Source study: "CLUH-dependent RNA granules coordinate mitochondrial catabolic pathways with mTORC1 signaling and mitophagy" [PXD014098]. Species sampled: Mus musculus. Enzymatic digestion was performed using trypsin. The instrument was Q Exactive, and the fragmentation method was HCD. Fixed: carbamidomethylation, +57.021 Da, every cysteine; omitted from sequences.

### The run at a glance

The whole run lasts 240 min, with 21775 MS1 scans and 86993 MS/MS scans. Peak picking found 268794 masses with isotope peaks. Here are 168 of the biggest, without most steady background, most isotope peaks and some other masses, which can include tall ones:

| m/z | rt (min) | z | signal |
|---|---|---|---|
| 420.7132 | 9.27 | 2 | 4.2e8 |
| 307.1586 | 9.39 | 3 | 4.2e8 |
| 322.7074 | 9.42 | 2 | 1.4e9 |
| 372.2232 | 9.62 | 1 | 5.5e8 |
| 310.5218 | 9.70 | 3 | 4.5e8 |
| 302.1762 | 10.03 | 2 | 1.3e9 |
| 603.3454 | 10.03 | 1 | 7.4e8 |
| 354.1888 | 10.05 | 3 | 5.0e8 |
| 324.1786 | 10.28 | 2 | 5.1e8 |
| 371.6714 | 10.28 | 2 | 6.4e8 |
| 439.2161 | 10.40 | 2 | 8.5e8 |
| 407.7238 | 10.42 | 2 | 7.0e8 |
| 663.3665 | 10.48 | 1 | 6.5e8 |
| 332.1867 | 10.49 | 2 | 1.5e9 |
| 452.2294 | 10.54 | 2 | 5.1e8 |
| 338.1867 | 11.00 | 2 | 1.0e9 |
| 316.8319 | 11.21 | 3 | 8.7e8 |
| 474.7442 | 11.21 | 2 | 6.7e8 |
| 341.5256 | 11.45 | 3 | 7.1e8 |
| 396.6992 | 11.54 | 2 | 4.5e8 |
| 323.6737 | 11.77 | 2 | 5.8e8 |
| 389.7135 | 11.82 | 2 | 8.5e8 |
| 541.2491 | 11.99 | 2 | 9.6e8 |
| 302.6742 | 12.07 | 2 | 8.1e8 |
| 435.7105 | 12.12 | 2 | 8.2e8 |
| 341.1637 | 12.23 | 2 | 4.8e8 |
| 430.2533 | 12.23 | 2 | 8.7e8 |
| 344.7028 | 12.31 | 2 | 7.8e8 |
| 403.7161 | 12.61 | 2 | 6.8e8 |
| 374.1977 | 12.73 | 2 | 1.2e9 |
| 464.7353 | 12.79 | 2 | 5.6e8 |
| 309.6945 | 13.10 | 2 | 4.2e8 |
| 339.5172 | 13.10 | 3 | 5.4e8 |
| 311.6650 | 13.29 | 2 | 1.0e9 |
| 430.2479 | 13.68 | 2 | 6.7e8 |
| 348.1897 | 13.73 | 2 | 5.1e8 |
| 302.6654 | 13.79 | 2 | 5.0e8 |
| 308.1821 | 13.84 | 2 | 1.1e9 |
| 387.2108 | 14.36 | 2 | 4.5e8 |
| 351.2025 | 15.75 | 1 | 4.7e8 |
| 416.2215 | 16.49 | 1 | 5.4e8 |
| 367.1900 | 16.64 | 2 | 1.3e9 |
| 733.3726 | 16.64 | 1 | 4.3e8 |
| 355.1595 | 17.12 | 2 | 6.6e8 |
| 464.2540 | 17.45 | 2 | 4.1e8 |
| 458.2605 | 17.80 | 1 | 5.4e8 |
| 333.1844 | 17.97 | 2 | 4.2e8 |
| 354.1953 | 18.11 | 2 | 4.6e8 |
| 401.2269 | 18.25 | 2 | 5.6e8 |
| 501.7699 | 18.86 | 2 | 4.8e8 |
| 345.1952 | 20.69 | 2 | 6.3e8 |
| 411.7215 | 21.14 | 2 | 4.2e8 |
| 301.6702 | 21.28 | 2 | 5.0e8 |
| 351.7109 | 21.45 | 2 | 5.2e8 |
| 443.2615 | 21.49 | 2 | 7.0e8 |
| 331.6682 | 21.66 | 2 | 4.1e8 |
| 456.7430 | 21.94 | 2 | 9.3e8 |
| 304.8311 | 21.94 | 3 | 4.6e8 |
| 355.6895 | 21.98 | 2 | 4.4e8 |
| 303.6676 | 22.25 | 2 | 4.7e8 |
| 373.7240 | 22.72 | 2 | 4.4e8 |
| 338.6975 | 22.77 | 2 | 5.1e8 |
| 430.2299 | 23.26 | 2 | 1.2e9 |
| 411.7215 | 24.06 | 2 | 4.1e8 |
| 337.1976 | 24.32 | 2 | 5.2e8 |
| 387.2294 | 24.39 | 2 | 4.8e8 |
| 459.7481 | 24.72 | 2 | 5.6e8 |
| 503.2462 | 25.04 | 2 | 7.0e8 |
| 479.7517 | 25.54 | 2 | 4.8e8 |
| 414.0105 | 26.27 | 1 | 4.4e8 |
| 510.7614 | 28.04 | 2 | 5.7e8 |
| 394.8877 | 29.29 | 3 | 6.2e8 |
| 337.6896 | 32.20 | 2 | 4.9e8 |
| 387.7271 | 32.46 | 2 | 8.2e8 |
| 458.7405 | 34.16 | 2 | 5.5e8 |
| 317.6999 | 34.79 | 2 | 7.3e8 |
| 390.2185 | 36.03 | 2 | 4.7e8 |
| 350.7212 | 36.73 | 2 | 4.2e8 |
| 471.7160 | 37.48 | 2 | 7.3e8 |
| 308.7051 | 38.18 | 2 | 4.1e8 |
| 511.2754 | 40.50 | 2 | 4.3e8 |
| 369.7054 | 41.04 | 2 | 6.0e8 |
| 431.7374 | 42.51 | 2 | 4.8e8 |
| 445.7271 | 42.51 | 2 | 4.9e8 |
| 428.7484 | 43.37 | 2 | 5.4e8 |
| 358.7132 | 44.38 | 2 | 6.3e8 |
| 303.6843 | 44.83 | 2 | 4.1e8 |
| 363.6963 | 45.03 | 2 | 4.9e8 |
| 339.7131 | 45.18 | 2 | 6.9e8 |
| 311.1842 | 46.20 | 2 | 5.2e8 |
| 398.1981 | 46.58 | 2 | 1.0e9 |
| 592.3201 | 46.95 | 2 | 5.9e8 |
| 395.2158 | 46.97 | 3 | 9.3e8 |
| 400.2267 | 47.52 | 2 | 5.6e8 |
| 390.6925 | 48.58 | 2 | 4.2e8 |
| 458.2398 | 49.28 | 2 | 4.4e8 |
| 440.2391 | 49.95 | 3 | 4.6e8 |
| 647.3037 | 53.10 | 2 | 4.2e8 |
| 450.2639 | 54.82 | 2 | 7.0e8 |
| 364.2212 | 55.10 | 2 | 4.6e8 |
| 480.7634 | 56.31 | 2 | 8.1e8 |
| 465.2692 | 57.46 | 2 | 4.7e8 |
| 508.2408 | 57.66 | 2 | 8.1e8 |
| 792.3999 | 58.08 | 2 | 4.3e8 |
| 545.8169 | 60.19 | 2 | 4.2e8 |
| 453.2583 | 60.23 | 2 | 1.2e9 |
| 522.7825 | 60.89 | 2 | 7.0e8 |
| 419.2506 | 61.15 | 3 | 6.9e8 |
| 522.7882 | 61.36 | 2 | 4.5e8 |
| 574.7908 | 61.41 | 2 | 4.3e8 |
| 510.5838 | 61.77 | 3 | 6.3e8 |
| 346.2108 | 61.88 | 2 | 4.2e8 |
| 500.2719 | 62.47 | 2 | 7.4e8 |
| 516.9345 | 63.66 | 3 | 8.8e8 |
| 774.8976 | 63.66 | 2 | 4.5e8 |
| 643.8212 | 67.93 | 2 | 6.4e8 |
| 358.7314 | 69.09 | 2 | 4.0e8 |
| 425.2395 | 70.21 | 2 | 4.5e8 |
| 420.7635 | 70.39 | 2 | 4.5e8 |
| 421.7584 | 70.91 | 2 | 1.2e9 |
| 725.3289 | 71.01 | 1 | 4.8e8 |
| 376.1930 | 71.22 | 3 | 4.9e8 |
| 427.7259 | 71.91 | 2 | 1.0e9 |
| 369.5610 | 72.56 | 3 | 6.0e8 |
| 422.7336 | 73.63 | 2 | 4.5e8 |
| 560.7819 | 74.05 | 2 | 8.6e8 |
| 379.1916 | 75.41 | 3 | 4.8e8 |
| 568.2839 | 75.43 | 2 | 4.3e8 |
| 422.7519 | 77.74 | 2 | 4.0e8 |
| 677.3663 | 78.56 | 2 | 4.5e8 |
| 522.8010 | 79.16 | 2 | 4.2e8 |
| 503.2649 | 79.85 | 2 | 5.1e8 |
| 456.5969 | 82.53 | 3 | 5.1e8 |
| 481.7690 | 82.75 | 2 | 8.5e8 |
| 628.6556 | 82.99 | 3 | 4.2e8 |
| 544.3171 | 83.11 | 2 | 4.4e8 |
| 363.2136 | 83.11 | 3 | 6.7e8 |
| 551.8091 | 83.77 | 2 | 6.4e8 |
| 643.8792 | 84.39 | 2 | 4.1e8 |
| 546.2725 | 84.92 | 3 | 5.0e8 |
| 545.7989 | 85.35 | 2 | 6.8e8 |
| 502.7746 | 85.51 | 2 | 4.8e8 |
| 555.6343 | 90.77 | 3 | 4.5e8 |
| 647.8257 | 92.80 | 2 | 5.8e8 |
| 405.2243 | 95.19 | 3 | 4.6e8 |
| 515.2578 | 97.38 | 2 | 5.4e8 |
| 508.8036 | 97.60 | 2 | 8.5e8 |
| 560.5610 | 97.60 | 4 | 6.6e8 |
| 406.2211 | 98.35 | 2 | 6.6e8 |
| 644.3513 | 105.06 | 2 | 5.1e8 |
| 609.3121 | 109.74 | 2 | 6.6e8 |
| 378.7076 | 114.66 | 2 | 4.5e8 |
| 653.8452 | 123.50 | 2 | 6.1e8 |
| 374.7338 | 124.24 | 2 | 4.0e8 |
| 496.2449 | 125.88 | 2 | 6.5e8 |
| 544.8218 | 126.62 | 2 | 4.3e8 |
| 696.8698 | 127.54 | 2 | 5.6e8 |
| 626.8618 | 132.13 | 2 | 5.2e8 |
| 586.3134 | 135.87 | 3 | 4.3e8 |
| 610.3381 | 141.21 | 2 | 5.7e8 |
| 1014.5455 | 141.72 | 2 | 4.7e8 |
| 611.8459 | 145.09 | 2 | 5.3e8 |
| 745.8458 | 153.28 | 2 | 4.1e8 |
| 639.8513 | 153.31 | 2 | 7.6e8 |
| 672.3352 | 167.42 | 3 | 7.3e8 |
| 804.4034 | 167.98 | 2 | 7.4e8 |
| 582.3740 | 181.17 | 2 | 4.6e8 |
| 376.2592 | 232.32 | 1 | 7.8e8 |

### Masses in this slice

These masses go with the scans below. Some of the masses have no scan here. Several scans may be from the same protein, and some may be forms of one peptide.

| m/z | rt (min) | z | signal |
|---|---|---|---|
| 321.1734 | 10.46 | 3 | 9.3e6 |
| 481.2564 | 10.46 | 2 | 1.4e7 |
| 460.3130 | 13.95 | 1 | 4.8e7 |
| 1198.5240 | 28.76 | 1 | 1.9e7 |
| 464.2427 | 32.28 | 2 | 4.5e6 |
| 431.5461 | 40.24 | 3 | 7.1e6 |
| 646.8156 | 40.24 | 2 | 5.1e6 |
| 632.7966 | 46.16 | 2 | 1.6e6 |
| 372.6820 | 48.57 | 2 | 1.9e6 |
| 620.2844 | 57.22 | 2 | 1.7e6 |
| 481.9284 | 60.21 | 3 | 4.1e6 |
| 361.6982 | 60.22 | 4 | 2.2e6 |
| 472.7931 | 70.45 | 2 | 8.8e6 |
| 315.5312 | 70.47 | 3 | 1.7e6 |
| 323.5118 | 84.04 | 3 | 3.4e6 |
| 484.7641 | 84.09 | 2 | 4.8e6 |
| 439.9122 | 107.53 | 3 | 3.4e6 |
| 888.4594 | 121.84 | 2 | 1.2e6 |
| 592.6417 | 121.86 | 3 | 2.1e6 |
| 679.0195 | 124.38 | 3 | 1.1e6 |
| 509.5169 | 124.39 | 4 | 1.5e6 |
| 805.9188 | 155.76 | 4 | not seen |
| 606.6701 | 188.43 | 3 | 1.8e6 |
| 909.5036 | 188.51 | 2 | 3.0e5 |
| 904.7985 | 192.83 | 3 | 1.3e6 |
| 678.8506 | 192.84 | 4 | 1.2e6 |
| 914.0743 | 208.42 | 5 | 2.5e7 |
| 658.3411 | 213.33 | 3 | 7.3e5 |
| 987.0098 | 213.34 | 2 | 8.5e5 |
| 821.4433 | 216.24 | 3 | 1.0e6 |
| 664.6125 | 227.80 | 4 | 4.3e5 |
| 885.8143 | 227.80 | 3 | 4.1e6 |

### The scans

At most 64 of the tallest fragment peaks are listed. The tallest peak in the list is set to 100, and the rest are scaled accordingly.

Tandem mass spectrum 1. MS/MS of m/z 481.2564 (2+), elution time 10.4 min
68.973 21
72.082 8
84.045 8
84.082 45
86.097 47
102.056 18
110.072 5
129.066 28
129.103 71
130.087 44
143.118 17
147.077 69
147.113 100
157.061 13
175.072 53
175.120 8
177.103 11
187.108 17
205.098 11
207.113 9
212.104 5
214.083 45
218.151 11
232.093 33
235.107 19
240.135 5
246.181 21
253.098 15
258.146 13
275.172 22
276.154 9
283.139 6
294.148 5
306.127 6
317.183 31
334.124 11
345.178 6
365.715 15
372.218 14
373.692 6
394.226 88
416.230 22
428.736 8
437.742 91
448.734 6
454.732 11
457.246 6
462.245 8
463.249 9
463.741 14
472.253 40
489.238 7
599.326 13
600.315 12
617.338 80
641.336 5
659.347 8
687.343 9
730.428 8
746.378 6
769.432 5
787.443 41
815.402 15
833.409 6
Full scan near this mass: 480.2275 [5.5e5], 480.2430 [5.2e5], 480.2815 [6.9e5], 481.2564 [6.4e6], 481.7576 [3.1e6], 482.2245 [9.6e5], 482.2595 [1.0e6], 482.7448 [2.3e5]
Fragment ions: 147.11 y1 +K, 218.15 y2 +A, 275.17 y3 +G, 617.34 y6 +GRE, 730.43 y7 +I, 365.72 y7++, 787.44 y8 +G, 394.23 y8++, 437.74 y9++ +S, 175.07 b2 +SS, 232.09 b3 +G, 345.18 b4 +I, 687.34 b7 +GRE, 815.40 b9 +GA, 129.10 y1-H2O, 130.09 y1-NH3, 258.15 y3-NH3, 599.33 y6-H2O, 600.32 y6-NH3, 769.43 y8-H2O, 428.74 y9-H2O++, 157.06 b2-H2O, 214.08 b3-H2O, 147.08 a2, 317.18 a4, 659.35 a7, 472.25 prec-H2O++, 129.07 int GA, 84.05 immonium E-H2O, 84.08 immonium K-NH3, 86.10 immonium L/I, 102.06 immonium E
Proposed peptide: SSGIGREGAK
Confidence: near certain

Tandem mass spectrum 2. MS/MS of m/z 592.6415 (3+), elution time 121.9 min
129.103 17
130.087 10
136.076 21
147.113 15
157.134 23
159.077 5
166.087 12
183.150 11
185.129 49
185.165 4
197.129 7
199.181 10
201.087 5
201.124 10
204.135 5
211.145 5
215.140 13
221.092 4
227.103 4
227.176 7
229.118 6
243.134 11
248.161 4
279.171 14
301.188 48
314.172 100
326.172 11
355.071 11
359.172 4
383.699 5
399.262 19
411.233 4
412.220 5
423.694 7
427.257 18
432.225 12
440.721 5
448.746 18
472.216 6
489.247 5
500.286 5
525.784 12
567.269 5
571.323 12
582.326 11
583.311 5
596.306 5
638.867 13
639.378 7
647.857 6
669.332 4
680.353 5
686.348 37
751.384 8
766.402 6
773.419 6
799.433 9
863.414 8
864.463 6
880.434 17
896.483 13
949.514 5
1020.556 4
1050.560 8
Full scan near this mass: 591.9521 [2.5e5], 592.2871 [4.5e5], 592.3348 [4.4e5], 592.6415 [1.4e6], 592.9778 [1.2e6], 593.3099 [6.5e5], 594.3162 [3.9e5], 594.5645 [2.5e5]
Fragment ions: 147.11 y1 +K, 204.14 y2 +G, 301.19 y3 +P, 500.29 y5 +AQ, 571.32 y6 +A, 686.35 y7 +D, 799.43 y8 +L, 896.48 y9 +P, 448.75 y9++, 359.17 b3 +NPF, 567.27 b5 +AH, 680.35 b6 +L, 751.38 b7 +A, 880.43 b8 +E, 440.72 b8++, 489.25 b9++ +P, 129.10 y1-H2O, 130.09 y1-NH3, 411.23 y4-H2O, 412.22 y4-NH3, 863.41 b8-NH3, 314.17 int LAE, 326.17 int PLD, 596.31 int PLDAAQ
Proposed peptide: NPFAHLAEPLDAAQPGK
Confidence: near certain

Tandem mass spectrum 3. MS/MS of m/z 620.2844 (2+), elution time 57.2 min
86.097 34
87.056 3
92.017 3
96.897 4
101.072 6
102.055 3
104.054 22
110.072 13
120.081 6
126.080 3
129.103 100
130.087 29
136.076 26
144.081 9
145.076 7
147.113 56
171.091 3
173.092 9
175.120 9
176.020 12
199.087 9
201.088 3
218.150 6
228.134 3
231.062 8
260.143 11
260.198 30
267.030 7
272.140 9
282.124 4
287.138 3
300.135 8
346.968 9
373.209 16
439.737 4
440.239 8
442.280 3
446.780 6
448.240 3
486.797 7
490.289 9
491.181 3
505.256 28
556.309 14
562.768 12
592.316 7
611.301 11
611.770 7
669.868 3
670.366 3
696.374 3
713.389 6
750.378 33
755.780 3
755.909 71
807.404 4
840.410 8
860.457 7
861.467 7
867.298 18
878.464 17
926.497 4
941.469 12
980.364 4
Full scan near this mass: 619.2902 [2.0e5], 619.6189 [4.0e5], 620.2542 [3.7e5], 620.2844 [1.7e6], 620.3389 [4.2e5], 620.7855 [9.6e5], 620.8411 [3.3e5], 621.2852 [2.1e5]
Fragment ions: 147.11 y1 +K, 260.20 y2 +I, 490.29 y4 +TE, 750.38 y6 +ME, 878.46 y7 +K, 439.74 y7++, 505.26 y8++ +M, 562.77 y9++ +D, 231.06 b2 +DD, 980.36 b8, 129.10 y1-H2O, 130.09 y1-NH3, 860.46 y7-H2O, 611.77 prec-NH3++, 491.18 int METE, 86.10 immonium L/I, 102.06 immonium E, 104.05 immonium M, 861.47 y7-H2O isotope
Proposed peptide: DDMKMETEIK
Confidence: near certain

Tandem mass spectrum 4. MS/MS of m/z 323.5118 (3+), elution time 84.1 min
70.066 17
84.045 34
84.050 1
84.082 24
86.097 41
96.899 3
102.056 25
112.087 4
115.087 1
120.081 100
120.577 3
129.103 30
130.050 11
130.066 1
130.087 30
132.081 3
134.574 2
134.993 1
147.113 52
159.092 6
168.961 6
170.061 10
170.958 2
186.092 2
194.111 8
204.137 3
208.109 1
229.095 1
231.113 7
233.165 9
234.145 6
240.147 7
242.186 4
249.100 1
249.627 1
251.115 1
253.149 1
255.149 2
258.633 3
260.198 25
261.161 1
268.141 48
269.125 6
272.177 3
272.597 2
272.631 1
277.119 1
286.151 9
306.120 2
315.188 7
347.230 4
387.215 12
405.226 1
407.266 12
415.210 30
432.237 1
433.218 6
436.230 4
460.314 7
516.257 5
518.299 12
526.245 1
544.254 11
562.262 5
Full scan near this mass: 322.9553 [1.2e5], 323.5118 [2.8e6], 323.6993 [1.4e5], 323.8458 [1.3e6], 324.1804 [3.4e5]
Fragment ions: 147.11 y1 +K, 260.20 y2 +L, 407.27 y3 +F, 204.14 y3++, 286.15 b2 +ER, 433.22 b3 +F, 562.26 b4 +E, 129.10 y1-H2O, 130.09 y1-NH3, 242.19 y2-H2O, 518.30 y4-H2O, 268.14 b2-H2O, 269.13 b2-NH3, 134.57 b2-H2O++, 415.21 b3-H2O, 208.11 b3-H2O++, 544.25 b4-H2O, 272.63 b4-H2O++, 102.06 a1, 405.23 a3, 233.17 int FL-CO, 261.16 int FL, 277.12 int FE, 84.05 immonium E-H2O, 84.08 immonium K-NH3, 86.10 immonium L/I, 112.09 immonium R-NH3, 120.08 immonium F
Proposed peptide: ERFEFLK
Confidence: near certain

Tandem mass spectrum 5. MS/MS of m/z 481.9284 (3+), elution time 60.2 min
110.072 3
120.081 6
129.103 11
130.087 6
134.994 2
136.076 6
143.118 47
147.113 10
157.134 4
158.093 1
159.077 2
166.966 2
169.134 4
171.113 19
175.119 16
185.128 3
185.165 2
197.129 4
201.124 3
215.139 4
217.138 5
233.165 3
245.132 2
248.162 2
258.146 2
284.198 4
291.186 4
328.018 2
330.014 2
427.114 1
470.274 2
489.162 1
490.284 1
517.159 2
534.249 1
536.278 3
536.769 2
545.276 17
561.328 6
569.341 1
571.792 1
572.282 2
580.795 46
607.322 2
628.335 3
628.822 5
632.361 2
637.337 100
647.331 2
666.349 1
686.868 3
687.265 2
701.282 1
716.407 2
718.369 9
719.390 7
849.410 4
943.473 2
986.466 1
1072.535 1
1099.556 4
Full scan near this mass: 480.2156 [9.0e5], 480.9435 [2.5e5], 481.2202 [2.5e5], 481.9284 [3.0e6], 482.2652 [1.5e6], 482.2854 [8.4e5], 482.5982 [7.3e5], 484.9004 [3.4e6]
Fragment ions: 175.12 y1 +R, 291.19 y4++ +RIH, 545.28 y8++, 580.80 y9++ +A, 637.34 y10++ +L, 686.87 y11++ +V, 171.11 b2 +AV, 284.20 b3 +L, 158.09 y1-NH3, 943.47 y7-NH3, 536.77 y8-NH3++, 571.79 y9-H2O++, 572.28 y9-NH3++, 628.34 y10-H2O++, 628.82 y10-NH3++, 143.12 a2, 157.13 int LA-CO, 185.13 int LA, 110.07 immonium H, 136.08 immonium Y
Proposed peptide: AVLAESYERIHR
Confidence: near certain

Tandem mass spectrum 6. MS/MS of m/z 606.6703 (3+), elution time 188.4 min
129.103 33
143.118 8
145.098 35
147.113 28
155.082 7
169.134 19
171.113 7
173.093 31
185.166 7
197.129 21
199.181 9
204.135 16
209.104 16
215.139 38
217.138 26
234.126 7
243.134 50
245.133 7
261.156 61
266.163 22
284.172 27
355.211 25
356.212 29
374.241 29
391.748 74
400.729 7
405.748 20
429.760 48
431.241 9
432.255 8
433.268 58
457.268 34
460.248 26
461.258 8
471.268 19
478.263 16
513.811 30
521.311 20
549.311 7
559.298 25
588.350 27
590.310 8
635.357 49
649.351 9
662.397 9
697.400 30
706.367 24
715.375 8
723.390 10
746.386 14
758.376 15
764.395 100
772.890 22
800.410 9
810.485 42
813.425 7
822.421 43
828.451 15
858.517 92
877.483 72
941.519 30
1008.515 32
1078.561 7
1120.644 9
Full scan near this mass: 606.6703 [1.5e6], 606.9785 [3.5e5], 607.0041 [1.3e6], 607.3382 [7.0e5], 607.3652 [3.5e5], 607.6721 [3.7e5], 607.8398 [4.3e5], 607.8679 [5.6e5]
Fragment ions: 147.11 y1 +K, 204.14 y2 +G, 261.16 y3 +G, 374.24 y4 +I, 521.31 y5 +F, 635.36 y6 +N, 764.40 y7 +E, 877.48 y8 +L, 1008.52 y9 +M, 697.40 b6, 810.49 b7 +L, 405.75 b7++, 941.52 b8 +M, 471.27 b8++, 649.35 b11++ +LEN, 129.10 y1-H2O, 746.39 y7-H2O
Proposed peptide: [Acetyl]-AGKRELLMLENFIGGK
Confidence: near certain

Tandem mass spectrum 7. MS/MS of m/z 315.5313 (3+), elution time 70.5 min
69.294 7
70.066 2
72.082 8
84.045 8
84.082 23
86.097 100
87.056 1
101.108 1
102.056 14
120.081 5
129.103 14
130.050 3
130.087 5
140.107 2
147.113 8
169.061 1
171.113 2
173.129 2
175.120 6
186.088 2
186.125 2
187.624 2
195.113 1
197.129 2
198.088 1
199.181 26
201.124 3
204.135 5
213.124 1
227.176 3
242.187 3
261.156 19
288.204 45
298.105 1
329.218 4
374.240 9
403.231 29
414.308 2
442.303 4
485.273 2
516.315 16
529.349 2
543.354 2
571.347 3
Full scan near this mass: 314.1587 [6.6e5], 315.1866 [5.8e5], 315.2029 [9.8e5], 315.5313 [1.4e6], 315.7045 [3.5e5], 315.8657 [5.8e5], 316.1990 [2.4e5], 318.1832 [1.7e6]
Fragment ions: 147.11 y1 +K, 204.14 y2 +G, 261.16 y3 +G, 374.24 y4 +L, 187.62 y4++, 242.19 b2 +KL, 329.22 b3 +S, 442.30 b4 +L, 571.35 b5 +E, 129.10 y1-H2O, 130.09 y1-NH3, 186.13 y2-H2O, 485.27 y5-H2O, 101.11 a1, 414.31 a4, 543.35 a5, 171.11 int LG, 173.13 int LS-CO, 201.12 int LS, 84.05 immonium E-H2O, 84.08 immonium K-NH3, 86.10 immonium L/I, 102.06 immonium E
Proposed peptide: KLSLELGGK
Confidence: near certain

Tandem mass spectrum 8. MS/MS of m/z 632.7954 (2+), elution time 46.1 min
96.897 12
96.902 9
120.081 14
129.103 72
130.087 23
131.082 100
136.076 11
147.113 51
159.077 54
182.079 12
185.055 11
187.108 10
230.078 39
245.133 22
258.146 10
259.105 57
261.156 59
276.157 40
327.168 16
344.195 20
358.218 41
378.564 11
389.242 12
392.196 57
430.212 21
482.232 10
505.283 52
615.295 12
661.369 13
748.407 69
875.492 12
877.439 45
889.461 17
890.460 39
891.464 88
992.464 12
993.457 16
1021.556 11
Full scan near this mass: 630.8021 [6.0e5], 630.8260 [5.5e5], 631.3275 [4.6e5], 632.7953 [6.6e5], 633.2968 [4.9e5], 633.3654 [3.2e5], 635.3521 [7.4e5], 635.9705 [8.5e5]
Fragment ions: 147.11 y1 +K, 261.16 y2 +N, 392.20 y3 +M, 505.28 y4 +I, 661.37 y6 +GV, 748.41 y7 +S, 877.44 y8 +E, 992.46 y9 +D, 159.08 b2 +SA, 129.10 y1-H2O, 130.09 y1-NH3, 131.08 a2, 230.08 int ND, 245.13 int IM
Proposed peptide: SANDESGVIMNK
Confidence: near certain

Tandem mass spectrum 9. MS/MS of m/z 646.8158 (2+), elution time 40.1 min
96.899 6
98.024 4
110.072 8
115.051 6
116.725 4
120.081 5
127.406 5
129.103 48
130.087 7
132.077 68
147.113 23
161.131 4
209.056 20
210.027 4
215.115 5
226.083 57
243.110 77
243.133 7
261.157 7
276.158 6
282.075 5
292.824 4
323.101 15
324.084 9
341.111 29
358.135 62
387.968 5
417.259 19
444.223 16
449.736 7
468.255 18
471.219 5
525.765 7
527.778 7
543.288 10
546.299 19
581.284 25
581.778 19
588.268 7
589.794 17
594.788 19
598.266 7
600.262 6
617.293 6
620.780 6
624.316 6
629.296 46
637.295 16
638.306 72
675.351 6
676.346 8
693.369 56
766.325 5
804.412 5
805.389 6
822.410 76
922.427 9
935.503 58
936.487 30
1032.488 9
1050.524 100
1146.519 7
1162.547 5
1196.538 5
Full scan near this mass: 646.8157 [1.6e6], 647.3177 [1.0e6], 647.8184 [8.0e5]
Fragment ions: 147.11 y1 +K, 261.16 y2 +N, 417.26 y3 +R, 546.30 y4 +E, 693.37 y5 +F, 822.41 y6 +E, 935.50 y7 +L, 468.26 y7++, 1050.52 y8 +D, 525.77 y8++, 589.79 y9++ +Q, 243.11 b2 +NQ, 358.14 b3 +D, 471.22 b4 +L, 600.26 b5 +E, 1032.49 b8 +FER, 1146.52 b9 +N, 129.10 y1-H2O, 130.09 y1-NH3, 675.35 y5-H2O, 676.35 y5-NH3, 804.41 y6-H2O, 805.39 y6-NH3, 581.28 y9-NH3++, 226.08 b2-NH3, 341.11 b3-NH3, 215.12 a2, 638.31 prec-NH3++, 243.13 int LE, 120.08 immonium F
Proposed peptide: NQDLEFERNK
Confidence: near certain

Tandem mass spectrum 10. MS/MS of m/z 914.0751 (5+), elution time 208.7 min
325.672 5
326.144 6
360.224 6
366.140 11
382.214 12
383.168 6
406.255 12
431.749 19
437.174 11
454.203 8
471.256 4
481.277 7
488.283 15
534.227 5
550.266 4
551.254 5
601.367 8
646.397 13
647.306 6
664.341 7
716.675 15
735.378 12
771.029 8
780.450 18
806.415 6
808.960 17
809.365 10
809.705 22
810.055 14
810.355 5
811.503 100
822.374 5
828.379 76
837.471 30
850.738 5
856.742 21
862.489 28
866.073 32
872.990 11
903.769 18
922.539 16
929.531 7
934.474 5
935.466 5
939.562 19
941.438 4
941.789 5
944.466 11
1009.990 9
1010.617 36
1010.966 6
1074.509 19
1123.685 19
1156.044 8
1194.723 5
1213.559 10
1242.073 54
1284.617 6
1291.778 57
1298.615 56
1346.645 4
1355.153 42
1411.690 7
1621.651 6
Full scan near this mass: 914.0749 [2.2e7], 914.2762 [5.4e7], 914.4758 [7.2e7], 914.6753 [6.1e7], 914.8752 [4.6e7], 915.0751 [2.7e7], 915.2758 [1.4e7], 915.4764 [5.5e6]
Fragment ions: no ion series assigned
Proposed peptide: unassigned

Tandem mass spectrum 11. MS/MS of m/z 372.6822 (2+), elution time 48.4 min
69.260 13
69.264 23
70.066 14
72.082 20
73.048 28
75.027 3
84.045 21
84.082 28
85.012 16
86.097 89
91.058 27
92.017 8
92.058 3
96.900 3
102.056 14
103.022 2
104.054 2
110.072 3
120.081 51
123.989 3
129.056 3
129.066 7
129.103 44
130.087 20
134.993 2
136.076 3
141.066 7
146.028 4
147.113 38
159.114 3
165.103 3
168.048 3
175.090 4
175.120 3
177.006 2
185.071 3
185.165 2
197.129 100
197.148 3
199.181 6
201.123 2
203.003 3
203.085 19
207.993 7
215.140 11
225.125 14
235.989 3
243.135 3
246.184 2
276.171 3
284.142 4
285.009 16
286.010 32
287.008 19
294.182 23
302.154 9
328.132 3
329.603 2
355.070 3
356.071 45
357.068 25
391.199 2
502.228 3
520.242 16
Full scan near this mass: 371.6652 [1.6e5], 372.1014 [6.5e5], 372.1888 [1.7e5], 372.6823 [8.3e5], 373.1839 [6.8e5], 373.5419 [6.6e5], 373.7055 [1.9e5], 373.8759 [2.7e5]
Fragment ions: no ion series assigned
Proposed peptide: no reliable match

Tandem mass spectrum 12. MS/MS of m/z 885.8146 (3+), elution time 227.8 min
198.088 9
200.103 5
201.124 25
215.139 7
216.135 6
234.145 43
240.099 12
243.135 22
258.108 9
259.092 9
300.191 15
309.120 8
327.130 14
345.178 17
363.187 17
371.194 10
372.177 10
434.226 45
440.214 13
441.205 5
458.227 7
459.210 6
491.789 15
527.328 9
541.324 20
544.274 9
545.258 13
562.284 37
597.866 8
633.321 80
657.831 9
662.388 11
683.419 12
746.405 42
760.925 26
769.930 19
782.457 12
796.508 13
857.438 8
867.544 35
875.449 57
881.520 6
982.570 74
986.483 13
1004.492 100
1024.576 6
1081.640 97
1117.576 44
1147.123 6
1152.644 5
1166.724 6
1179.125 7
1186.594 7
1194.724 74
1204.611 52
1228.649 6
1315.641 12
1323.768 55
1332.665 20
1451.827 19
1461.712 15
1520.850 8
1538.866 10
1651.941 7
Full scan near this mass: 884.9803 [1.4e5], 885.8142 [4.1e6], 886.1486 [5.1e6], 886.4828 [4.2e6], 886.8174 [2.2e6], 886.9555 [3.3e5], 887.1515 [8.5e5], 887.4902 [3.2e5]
Fragment ions: 234.15 y2 +SK, 363.19 y3 +E, 434.23 y4 +A, 562.28 y5 +Q, 633.32 y6 +A, 746.41 y7 +L, 875.45 y8 +E, 1004.49 y9 +E, 1117.58 y10 +L, 1204.61 y11 +S, 1332.67 y12 +Q, 1461.71 y13 +E, 201.12 b2 +SL, 300.19 b3 +V, 683.42 b6 +LNR, 796.51 b7 +L, 867.54 b8 +A, 982.57 b9 +D, 491.79 b9++, 1081.64 b10 +V, 541.32 b10++, 1194.72 b11 +L, 597.87 b11++, 1323.77 b12 +E, 662.39 b12++, 1451.83 b13 +Q, 1538.87 b14 +S, 769.93 b14++, 1651.94 b15 +L, 1147.12 b21++, 216.14 y2-H2O, 345.18 y3-H2O, 544.27 y5-H2O, 545.26 y5-NH3, 857.44 y8-H2O, 986.48 y9-H2O, 1186.59 y11-H2O, 1315.64 y12-NH3, 657.83 y12-H2O++, 1520.85 b14-H2O, 760.93 b14-H2O++, 1166.72 a11, 200.10 int AQ, 215.14 int LE-CO, 240.10 int EQ-H2O, 243.14 int LE, 258.11 int EQ, 259.09 int EE, 371.19 int LEQ, 372.18 int LEE, 458.23 int LEQS, 459.21 int SLEE
Proposed peptide: SLVLNRLADVLEQSLEELAQAESK
Confidence: near certain

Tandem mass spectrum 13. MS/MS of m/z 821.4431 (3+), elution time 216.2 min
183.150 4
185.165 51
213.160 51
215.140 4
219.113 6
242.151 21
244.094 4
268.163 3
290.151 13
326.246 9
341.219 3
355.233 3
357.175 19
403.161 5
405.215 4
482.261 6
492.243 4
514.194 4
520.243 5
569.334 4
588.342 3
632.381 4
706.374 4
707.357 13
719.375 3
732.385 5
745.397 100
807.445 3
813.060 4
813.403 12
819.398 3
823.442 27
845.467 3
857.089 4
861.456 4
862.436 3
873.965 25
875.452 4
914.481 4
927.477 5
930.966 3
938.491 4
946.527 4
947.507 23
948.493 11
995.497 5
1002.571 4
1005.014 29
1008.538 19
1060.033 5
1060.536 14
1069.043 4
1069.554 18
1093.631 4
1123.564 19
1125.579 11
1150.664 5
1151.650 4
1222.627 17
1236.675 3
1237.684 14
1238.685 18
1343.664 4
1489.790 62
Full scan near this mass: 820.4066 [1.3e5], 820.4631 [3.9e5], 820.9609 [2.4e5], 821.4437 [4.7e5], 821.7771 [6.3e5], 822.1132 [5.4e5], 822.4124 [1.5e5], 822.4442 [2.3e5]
Fragment ions: 588.34 y5, 719.38 y6 +M, 861.46 y8 +AA, 1008.54 y9 +F, 1123.56 y10 +D, 1222.63 y11 +V, 1489.79 y14 +PAV, 745.40 y14++, 823.44 y16++ +GV, 873.97 y17++ +T, 947.51 y18++ +F, 1005.01 y19++ +D, 1069.04 y20++ +Q, 1125.58 y21++ +L, 213.16 b2 +VI, 326.25 b3 +L, 569.33 b5 +QD, 938.49 y18-H2O++, 1060.03 y20-H2O++, 1060.54 y20-NH3++, 185.17 a2, 219.11 int FA, 242.15 int LQ, 244.09 int QD, 290.15 int FAA, 355.23 int ILQ, 357.18 int LQD, 405.22 int FTGV, 482.26 int PAVVD
Proposed peptide: VILQDFTGVPAVVDFAAMRDAVK
Confidence: near certain

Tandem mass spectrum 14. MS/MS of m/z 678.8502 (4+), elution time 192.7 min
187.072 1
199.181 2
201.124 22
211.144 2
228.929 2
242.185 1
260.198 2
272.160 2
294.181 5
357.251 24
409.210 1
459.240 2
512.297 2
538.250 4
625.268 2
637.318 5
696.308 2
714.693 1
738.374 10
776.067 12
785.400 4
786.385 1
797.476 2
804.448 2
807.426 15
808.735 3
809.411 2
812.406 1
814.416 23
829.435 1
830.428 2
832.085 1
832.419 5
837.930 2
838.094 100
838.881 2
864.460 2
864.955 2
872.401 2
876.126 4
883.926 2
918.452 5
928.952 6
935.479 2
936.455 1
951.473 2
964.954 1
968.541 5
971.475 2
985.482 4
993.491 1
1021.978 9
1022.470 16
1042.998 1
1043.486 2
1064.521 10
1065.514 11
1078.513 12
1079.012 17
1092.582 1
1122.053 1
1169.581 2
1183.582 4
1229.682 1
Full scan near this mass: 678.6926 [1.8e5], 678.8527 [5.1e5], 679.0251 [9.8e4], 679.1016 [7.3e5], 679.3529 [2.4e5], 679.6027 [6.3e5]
Fragment ions: 260.20 y2 +LK, 357.25 y3 +P, 804.45 y7, 785.40 y13++, 864.46 y15++ +AS, 928.95 y16++ +E, 993.49 y17++ +E, 714.69 y18+++ +R, 738.37 y19+++ +A, 776.07 y20+++ +I, 814.42 y21+++ +D, 838.09 y22+++ +A, 201.12 b2 +SL, 272.16 b3 +A, 985.48 b9, 242.19 y2-H2O, 1169.58 b21-H2O++, 187.07 int AD, 211.14 int IP, 864.96 y15++ isotope
Proposed peptide: SLADIAREEASNFRSNFGYNIPLK
Confidence: near certain

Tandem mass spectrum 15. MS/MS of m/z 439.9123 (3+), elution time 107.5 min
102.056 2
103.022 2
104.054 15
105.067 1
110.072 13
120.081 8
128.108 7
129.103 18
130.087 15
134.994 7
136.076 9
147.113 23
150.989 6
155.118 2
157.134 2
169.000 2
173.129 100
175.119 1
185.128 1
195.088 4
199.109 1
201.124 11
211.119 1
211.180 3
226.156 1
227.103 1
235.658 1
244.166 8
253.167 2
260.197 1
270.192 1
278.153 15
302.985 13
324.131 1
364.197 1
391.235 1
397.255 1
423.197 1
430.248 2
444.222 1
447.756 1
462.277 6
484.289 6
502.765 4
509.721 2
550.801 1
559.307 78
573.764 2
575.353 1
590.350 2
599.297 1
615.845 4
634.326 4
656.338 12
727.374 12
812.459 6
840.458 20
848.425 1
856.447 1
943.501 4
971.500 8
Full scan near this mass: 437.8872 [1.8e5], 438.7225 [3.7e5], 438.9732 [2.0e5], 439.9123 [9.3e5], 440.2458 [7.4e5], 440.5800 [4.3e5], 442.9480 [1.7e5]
Fragment ions: 147.11 y1 +K, 278.15 y2 +M, 391.24 y3 +L, 462.28 y4 +A, 634.33 y6 +GD, 848.43 y8 +VD, 502.77 y9++ +R, 559.31 y10++ +L, 615.85 y11++ +I, 201.12 b2 +SI, 235.66 b4++ +LR, 856.45 b8, 129.10 y1-H2O, 130.09 y1-NH3, 550.80 y10-NH3++, 173.13 a2, 157.13 int AL-CO, 185.13 int AL, 270.19 int LR, 484.29 int LRVD, 104.05 immonium M
Proposed peptide: SILRVDGDALMK
Confidence: near certain

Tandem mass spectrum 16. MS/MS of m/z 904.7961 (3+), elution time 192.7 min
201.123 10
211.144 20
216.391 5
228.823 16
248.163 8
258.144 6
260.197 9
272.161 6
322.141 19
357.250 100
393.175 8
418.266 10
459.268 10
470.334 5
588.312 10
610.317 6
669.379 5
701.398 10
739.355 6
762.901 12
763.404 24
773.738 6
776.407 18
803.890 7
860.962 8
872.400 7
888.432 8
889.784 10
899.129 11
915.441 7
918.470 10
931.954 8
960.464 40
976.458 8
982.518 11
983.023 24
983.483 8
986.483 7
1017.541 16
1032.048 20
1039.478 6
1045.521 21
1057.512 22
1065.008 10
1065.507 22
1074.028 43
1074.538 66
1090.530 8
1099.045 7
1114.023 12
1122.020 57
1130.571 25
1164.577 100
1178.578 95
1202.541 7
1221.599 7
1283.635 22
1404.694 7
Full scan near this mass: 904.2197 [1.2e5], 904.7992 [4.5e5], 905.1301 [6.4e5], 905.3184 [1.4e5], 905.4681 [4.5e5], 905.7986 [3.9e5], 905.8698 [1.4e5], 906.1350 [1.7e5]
The same neutral mass as scan 14, in a different charge state and at about the same time. The peaks in common include scan 14's b2, b3, y2 and y3.
Fragment ions: 260.20 y2 +LK, 357.25 y3 +P, 470.33 y4 +I, 201.12 b2 +SL, 272.16 b3 +A, 1404.69 b13, 983.48 b18++, 1065.01 b19++ +Y, 1122.02 b20++ +N, 1178.58 b21++ +I, 1283.64 b23++ +PL, 776.41 y13-H2O++, 899.13 prec-NH3+++, 1065.51 b19++ isotope
Proposed peptide: SLADIAREEASNFRSNFGYNIPLK
Confidence: very likely

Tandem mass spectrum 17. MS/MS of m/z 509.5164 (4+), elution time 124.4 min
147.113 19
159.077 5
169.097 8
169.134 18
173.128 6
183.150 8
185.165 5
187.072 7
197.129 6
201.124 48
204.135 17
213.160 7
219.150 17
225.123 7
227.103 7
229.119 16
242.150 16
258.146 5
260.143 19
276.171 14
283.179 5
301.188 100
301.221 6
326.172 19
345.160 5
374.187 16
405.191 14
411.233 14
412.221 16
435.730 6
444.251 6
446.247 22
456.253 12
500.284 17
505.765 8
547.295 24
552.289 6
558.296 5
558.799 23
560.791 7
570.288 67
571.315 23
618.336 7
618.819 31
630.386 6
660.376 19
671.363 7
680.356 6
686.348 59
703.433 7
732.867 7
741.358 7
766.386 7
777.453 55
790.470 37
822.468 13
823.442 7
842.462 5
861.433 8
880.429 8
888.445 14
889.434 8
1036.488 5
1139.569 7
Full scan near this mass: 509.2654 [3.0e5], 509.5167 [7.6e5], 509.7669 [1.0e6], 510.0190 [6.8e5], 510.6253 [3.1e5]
Against scan 2, the neutral mass is about 259.13 Da heavier. The peaks in common include that scan's y1, y2, y3, y5, y6 and y7. Moved by the same mass, divided by the ion's charge: scan 2's b8 to 1139.57 (b10 here), b8++ to 570.29 (b10++ here), b9++ to 618.82 (b11++ here).
Fragment ions: 147.11 y1 +K, 204.14 y2 +G, 301.19 y3 +P, 500.28 y5 +AQ, 571.32 y6 +A, 686.35 y7 +D, 260.14 b2 +MK, 374.19 b3 +N, 505.77 b9++, 1139.57 b10 +E, 570.29 b10++, 618.82 b11++ +P, 732.87 b13++ +LD, 283.18 y3-H2O, 411.23 y4-H2O, 412.22 y4-NH3, 405.19 b7-NH3++, 159.08 int DA-CO, 187.07 int DA, 201.12 int LD-CO, 227.10 int EP, 229.12 int LD, 326.17 int PLD
Proposed peptide: MKNPFAHLAEPLDAAQPGK
Confidence: near certain

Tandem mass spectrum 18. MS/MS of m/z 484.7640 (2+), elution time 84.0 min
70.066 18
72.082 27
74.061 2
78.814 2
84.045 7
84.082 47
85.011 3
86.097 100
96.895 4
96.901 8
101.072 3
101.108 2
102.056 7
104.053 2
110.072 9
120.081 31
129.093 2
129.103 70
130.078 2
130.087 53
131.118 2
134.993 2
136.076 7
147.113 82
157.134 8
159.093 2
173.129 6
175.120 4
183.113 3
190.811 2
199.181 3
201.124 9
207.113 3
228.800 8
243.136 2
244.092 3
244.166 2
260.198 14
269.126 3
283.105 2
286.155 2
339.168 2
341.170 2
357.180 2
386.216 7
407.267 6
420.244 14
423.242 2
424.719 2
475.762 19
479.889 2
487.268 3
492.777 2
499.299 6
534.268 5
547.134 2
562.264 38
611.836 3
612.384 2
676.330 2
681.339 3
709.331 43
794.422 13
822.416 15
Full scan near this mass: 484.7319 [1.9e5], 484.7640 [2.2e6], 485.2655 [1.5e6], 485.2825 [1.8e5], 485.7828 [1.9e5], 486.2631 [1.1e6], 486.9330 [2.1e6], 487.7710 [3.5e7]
The same neutral mass as scan 4, at another charge and at about the same time. Recurring here: scan 4's b2, b4, y1, y2 and y3.
Fragment ions: 147.11 y1 +K, 260.20 y2 +L, 407.27 y3 +F, 420.24 y6++ +RFE, 286.16 b2 +ER, 562.26 b4 +FE, 709.33 b5 +F, 822.42 b6 +L, 129.10 y1-H2O, 130.09 y1-NH3, 269.13 b2-NH3, 102.06 a1, 534.27 a4, 681.34 a5, 794.42 a6, 475.76 prec-H2O++, 84.05 immonium E-H2O, 84.08 immonium K-NH3, 86.10 immonium L/I, 101.11 immonium K, 120.08 immonium F
Proposed peptide: ERFEFLK
Confidence: very likely

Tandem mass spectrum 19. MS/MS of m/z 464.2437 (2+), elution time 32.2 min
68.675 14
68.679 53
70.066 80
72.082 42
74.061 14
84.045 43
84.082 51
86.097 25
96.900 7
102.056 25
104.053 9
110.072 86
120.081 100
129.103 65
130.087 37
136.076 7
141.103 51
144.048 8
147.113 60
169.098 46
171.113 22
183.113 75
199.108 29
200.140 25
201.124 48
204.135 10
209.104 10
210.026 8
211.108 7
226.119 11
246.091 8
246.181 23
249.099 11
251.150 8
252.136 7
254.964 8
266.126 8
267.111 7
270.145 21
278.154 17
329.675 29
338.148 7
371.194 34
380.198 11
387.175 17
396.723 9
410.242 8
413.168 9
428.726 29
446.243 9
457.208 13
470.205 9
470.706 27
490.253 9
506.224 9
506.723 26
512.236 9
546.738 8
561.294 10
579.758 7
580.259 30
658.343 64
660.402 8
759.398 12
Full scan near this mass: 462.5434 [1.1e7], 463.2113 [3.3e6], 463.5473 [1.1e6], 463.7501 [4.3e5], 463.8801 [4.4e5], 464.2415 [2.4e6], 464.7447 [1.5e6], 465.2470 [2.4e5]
Fragment ions: 147.11 y1 +K, 246.18 y2 +V, 490.25 y4 +DE, 561.29 y5 +A, 658.34 y6 +P, 329.68 y6++, 759.40 y7 +T, 380.20 y7++, 428.73 y8++ +P, 169.10 b2 +AP, 270.15 b3 +T, 129.10 y1-H2O, 130.09 y1-NH3, 371.19 y7-H2O++, 252.14 b3-H2O, 141.10 a2, 413.17 int PADE, 512.24 int PADEV, 70.07 immonium P, 72.08 immonium V, 74.06 immonium T, 84.05 immonium E-H2O, 84.08 immonium K-NH3, 102.06 immonium E
Proposed peptide: APTPADEVK
Confidence: near certain

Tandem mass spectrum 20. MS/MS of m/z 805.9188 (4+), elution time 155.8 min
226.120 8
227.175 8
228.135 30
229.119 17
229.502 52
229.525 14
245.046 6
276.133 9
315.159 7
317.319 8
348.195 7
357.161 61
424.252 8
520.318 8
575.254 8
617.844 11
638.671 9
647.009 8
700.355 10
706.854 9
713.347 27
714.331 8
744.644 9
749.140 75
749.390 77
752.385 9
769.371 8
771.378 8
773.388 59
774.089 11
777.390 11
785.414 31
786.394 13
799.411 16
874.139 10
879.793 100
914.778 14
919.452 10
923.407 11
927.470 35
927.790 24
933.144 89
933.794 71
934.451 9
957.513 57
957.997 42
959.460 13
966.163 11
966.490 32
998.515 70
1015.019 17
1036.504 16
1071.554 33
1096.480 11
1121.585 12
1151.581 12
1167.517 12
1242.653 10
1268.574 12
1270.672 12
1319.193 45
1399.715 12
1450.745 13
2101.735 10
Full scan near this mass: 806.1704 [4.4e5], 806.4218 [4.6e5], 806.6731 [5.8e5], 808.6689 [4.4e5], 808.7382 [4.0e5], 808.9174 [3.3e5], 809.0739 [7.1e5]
Fragment ions: 617.84 y10++, 957.51 y16++, 638.67 y16+++, 1015.02 y17++ +D, 1071.55 y18++ +I, 785.41 y20+++ +LV, 1270.67 y22++ +AD, 1319.19 y23++ +P, 879.79 y23+++, 933.14 y24+++ +C, 966.16 y25+++ +V, 998.52 y26+++ +P, 749.14 y26++++, 228.14 b2 +IN, 424.25 b4 +PV, 752.39 b7 +CPA, 927.47 b17-H2O++, 357.16 int PVC, 749.39 y26++++ isotope, 966.49 y25+++ isotope
Proposed peptide: INPVCPADLVIDHSIQVDFNRRADSLQK
Confidence: very likely

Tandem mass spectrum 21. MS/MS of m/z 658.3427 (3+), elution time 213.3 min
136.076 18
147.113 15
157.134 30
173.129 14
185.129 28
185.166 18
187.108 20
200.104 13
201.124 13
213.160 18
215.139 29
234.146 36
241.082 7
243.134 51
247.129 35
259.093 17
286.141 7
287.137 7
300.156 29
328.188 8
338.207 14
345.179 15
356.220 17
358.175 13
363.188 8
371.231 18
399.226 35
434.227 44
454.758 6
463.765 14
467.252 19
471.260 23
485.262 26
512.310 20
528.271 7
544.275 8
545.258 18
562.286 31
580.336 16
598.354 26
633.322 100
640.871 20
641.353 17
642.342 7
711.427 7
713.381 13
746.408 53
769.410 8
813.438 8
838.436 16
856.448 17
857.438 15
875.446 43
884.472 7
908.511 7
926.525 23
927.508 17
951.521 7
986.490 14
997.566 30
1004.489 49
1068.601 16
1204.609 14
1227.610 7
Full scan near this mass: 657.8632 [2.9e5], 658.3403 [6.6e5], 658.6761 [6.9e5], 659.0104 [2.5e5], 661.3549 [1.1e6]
Against scan 12, the neutral mass is about 682.42 Da lighter. The peaks in common include that scan's y3, y4, y5, y6, y7, y8, y9 and y11. Moved by the same mass: that scan's b8 to 185.13 (b2 here), b9 to 300.16 (b3 here), b10 to 399.23 (b4 here), b11 to 512.31 (b5 here), b12 to 641.35 (b6 here).
Fragment ions: 147.11 y1 +K, 234.15 y2 +S, 363.19 y3 +E, 434.23 y4 +A, 562.29 y5 +Q, 633.32 y6 +A, 746.41 y7 +L, 875.45 y8 +E, 1004.49 y9 +E, 1204.61 y11 +SL, 185.13 b2 +LA, 300.16 b3 +D, 399.23 b4 +V, 512.31 b5 +L, 641.35 b6 +E, 769.41 b7 +Q, 856.45 b8 +S, 1227.61 b11 +LEE, 345.18 y3-H2O, 544.28 y5-H2O, 545.26 y5-NH3, 857.44 y8-H2O, 986.49 y9-H2O, 838.44 b8-H2O, 951.52 b9-H2O, 157.13 a2, 371.23 a4, 173.13 int SL-CO, 185.17 int VL-CO, 200.10 int AQ, 201.12 int SL, 213.16 int VL, 241.08 int EE-H2O, 259.09 int EE, 286.14 int ADV, 328.19 int DVL
Proposed peptide: LADVLEQSLEELAQAESK
Confidence: near certain
Probable co-eluting peptide: ELIEIISGAAALD [z=2] - 243.13 b2, 247.13 y2, 356.22 b3, 485.26 b4, 711.43 b6, 926.53 b9, 997.57 b10, 1068.60 b11

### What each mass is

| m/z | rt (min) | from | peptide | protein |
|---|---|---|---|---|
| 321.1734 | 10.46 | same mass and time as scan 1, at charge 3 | SSGIGREGAK | Aldh8a1 |
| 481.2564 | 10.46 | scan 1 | SSGIGREGAK | Aldh8a1 |
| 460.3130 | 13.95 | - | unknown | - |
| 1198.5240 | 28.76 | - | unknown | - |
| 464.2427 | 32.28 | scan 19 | APTPADEVK | Raet1d |
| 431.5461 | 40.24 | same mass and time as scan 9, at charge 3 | NQDLEFERNK | Aco1 |
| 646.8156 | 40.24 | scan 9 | NQDLEFERNK | Aco1 |
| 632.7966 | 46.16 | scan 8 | SANDESGVIMNK | Raet1d (or a close relative) |
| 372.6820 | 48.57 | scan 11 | unknown | - |
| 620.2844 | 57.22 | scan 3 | DDMKMETEIK | Llph |
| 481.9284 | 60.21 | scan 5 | AVLAESYERIHR | Aco1 |
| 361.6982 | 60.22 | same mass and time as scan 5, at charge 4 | AVLAESYERIHR | Aco1 |
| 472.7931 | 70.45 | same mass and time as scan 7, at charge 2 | KLSLELGGK | Aldh8a1 |
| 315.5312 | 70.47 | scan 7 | KLSLELGGK | Aldh8a1 |
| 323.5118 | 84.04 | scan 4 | ERFEFLK | Aco1 |
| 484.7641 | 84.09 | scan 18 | ERFEFLK | Aco1 |
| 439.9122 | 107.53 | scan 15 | SILRVDGDALMK | Llph |
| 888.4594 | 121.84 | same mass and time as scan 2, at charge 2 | NPFAHLAEPLDAAQPGK | Aco1 |
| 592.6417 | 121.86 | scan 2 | NPFAHLAEPLDAAQPGK | Aco1 |
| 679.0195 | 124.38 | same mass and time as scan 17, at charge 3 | MKNPFAHLAEPLDAAQPGK | Aco1 |
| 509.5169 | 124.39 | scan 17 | MKNPFAHLAEPLDAAQPGK | Aco1 |
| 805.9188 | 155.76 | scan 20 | INPVCPADLVIDHSIQVDFNRRADSLQK | Aco1 |
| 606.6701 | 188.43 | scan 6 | [Acetyl]-AGKRELLMLENFIGGK | Aldh8a1 |
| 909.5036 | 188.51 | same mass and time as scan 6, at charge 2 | [Acetyl]-AGKRELLMLENFIGGK | Aldh8a1 |
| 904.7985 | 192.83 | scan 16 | SLADIAREEASNFRSNFGYNIPLK | Psma3 |
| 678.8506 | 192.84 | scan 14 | SLADIAREEASNFRSNFGYNIPLK | Psma3 |
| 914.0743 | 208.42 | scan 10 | unknown | - |
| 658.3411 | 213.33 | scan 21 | LADVLEQSLEELAQAESK | Aldh8a1 |
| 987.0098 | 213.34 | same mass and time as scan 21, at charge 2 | LADVLEQSLEELAQAESK | Aldh8a1 |
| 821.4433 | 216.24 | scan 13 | VILQDFTGVPAVVDFAAMRDAVK | Aco1 |
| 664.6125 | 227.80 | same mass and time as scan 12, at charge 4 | SLVLNRLADVLEQSLEELAQAESK | Aldh8a1 |
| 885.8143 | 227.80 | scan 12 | SLVLNRLADVLEQSLEELAQAESK | Aldh8a1 |

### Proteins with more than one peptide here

- Scans 1, 6, 7, 12 and 21: 5 peptides of 2-aminomuconic semialdehyde dehydrogenase (Aldh8a1, Q8BH00). These scans cover residues 2-17, 70-93, 249-257 and 462-471 of its 487 residues.
- Scans 2, 4, 5, 9, 13, 17, 18 and 20: 7 peptides of Cytoplasmic aconitate hydratase (Aco1, P28271). These scans cover residues 1-19, 83-105, 114-158 and 794-805 of its 889 residues.
- Scans 3 and 15: 2 peptides of Protein LLP homolog (Llph, Q9D945). These scans cover residues 31-42 and 75-84 of its 130 residues.
- Scans 8 and 19: 2 peptides of Retinoic acid early-inducible protein 1-delta (Raet1d, Q9JI58). These scans cover residues 43-51 and 157-168 of its 249 residues. 1 of the peptides could also come from a close relative.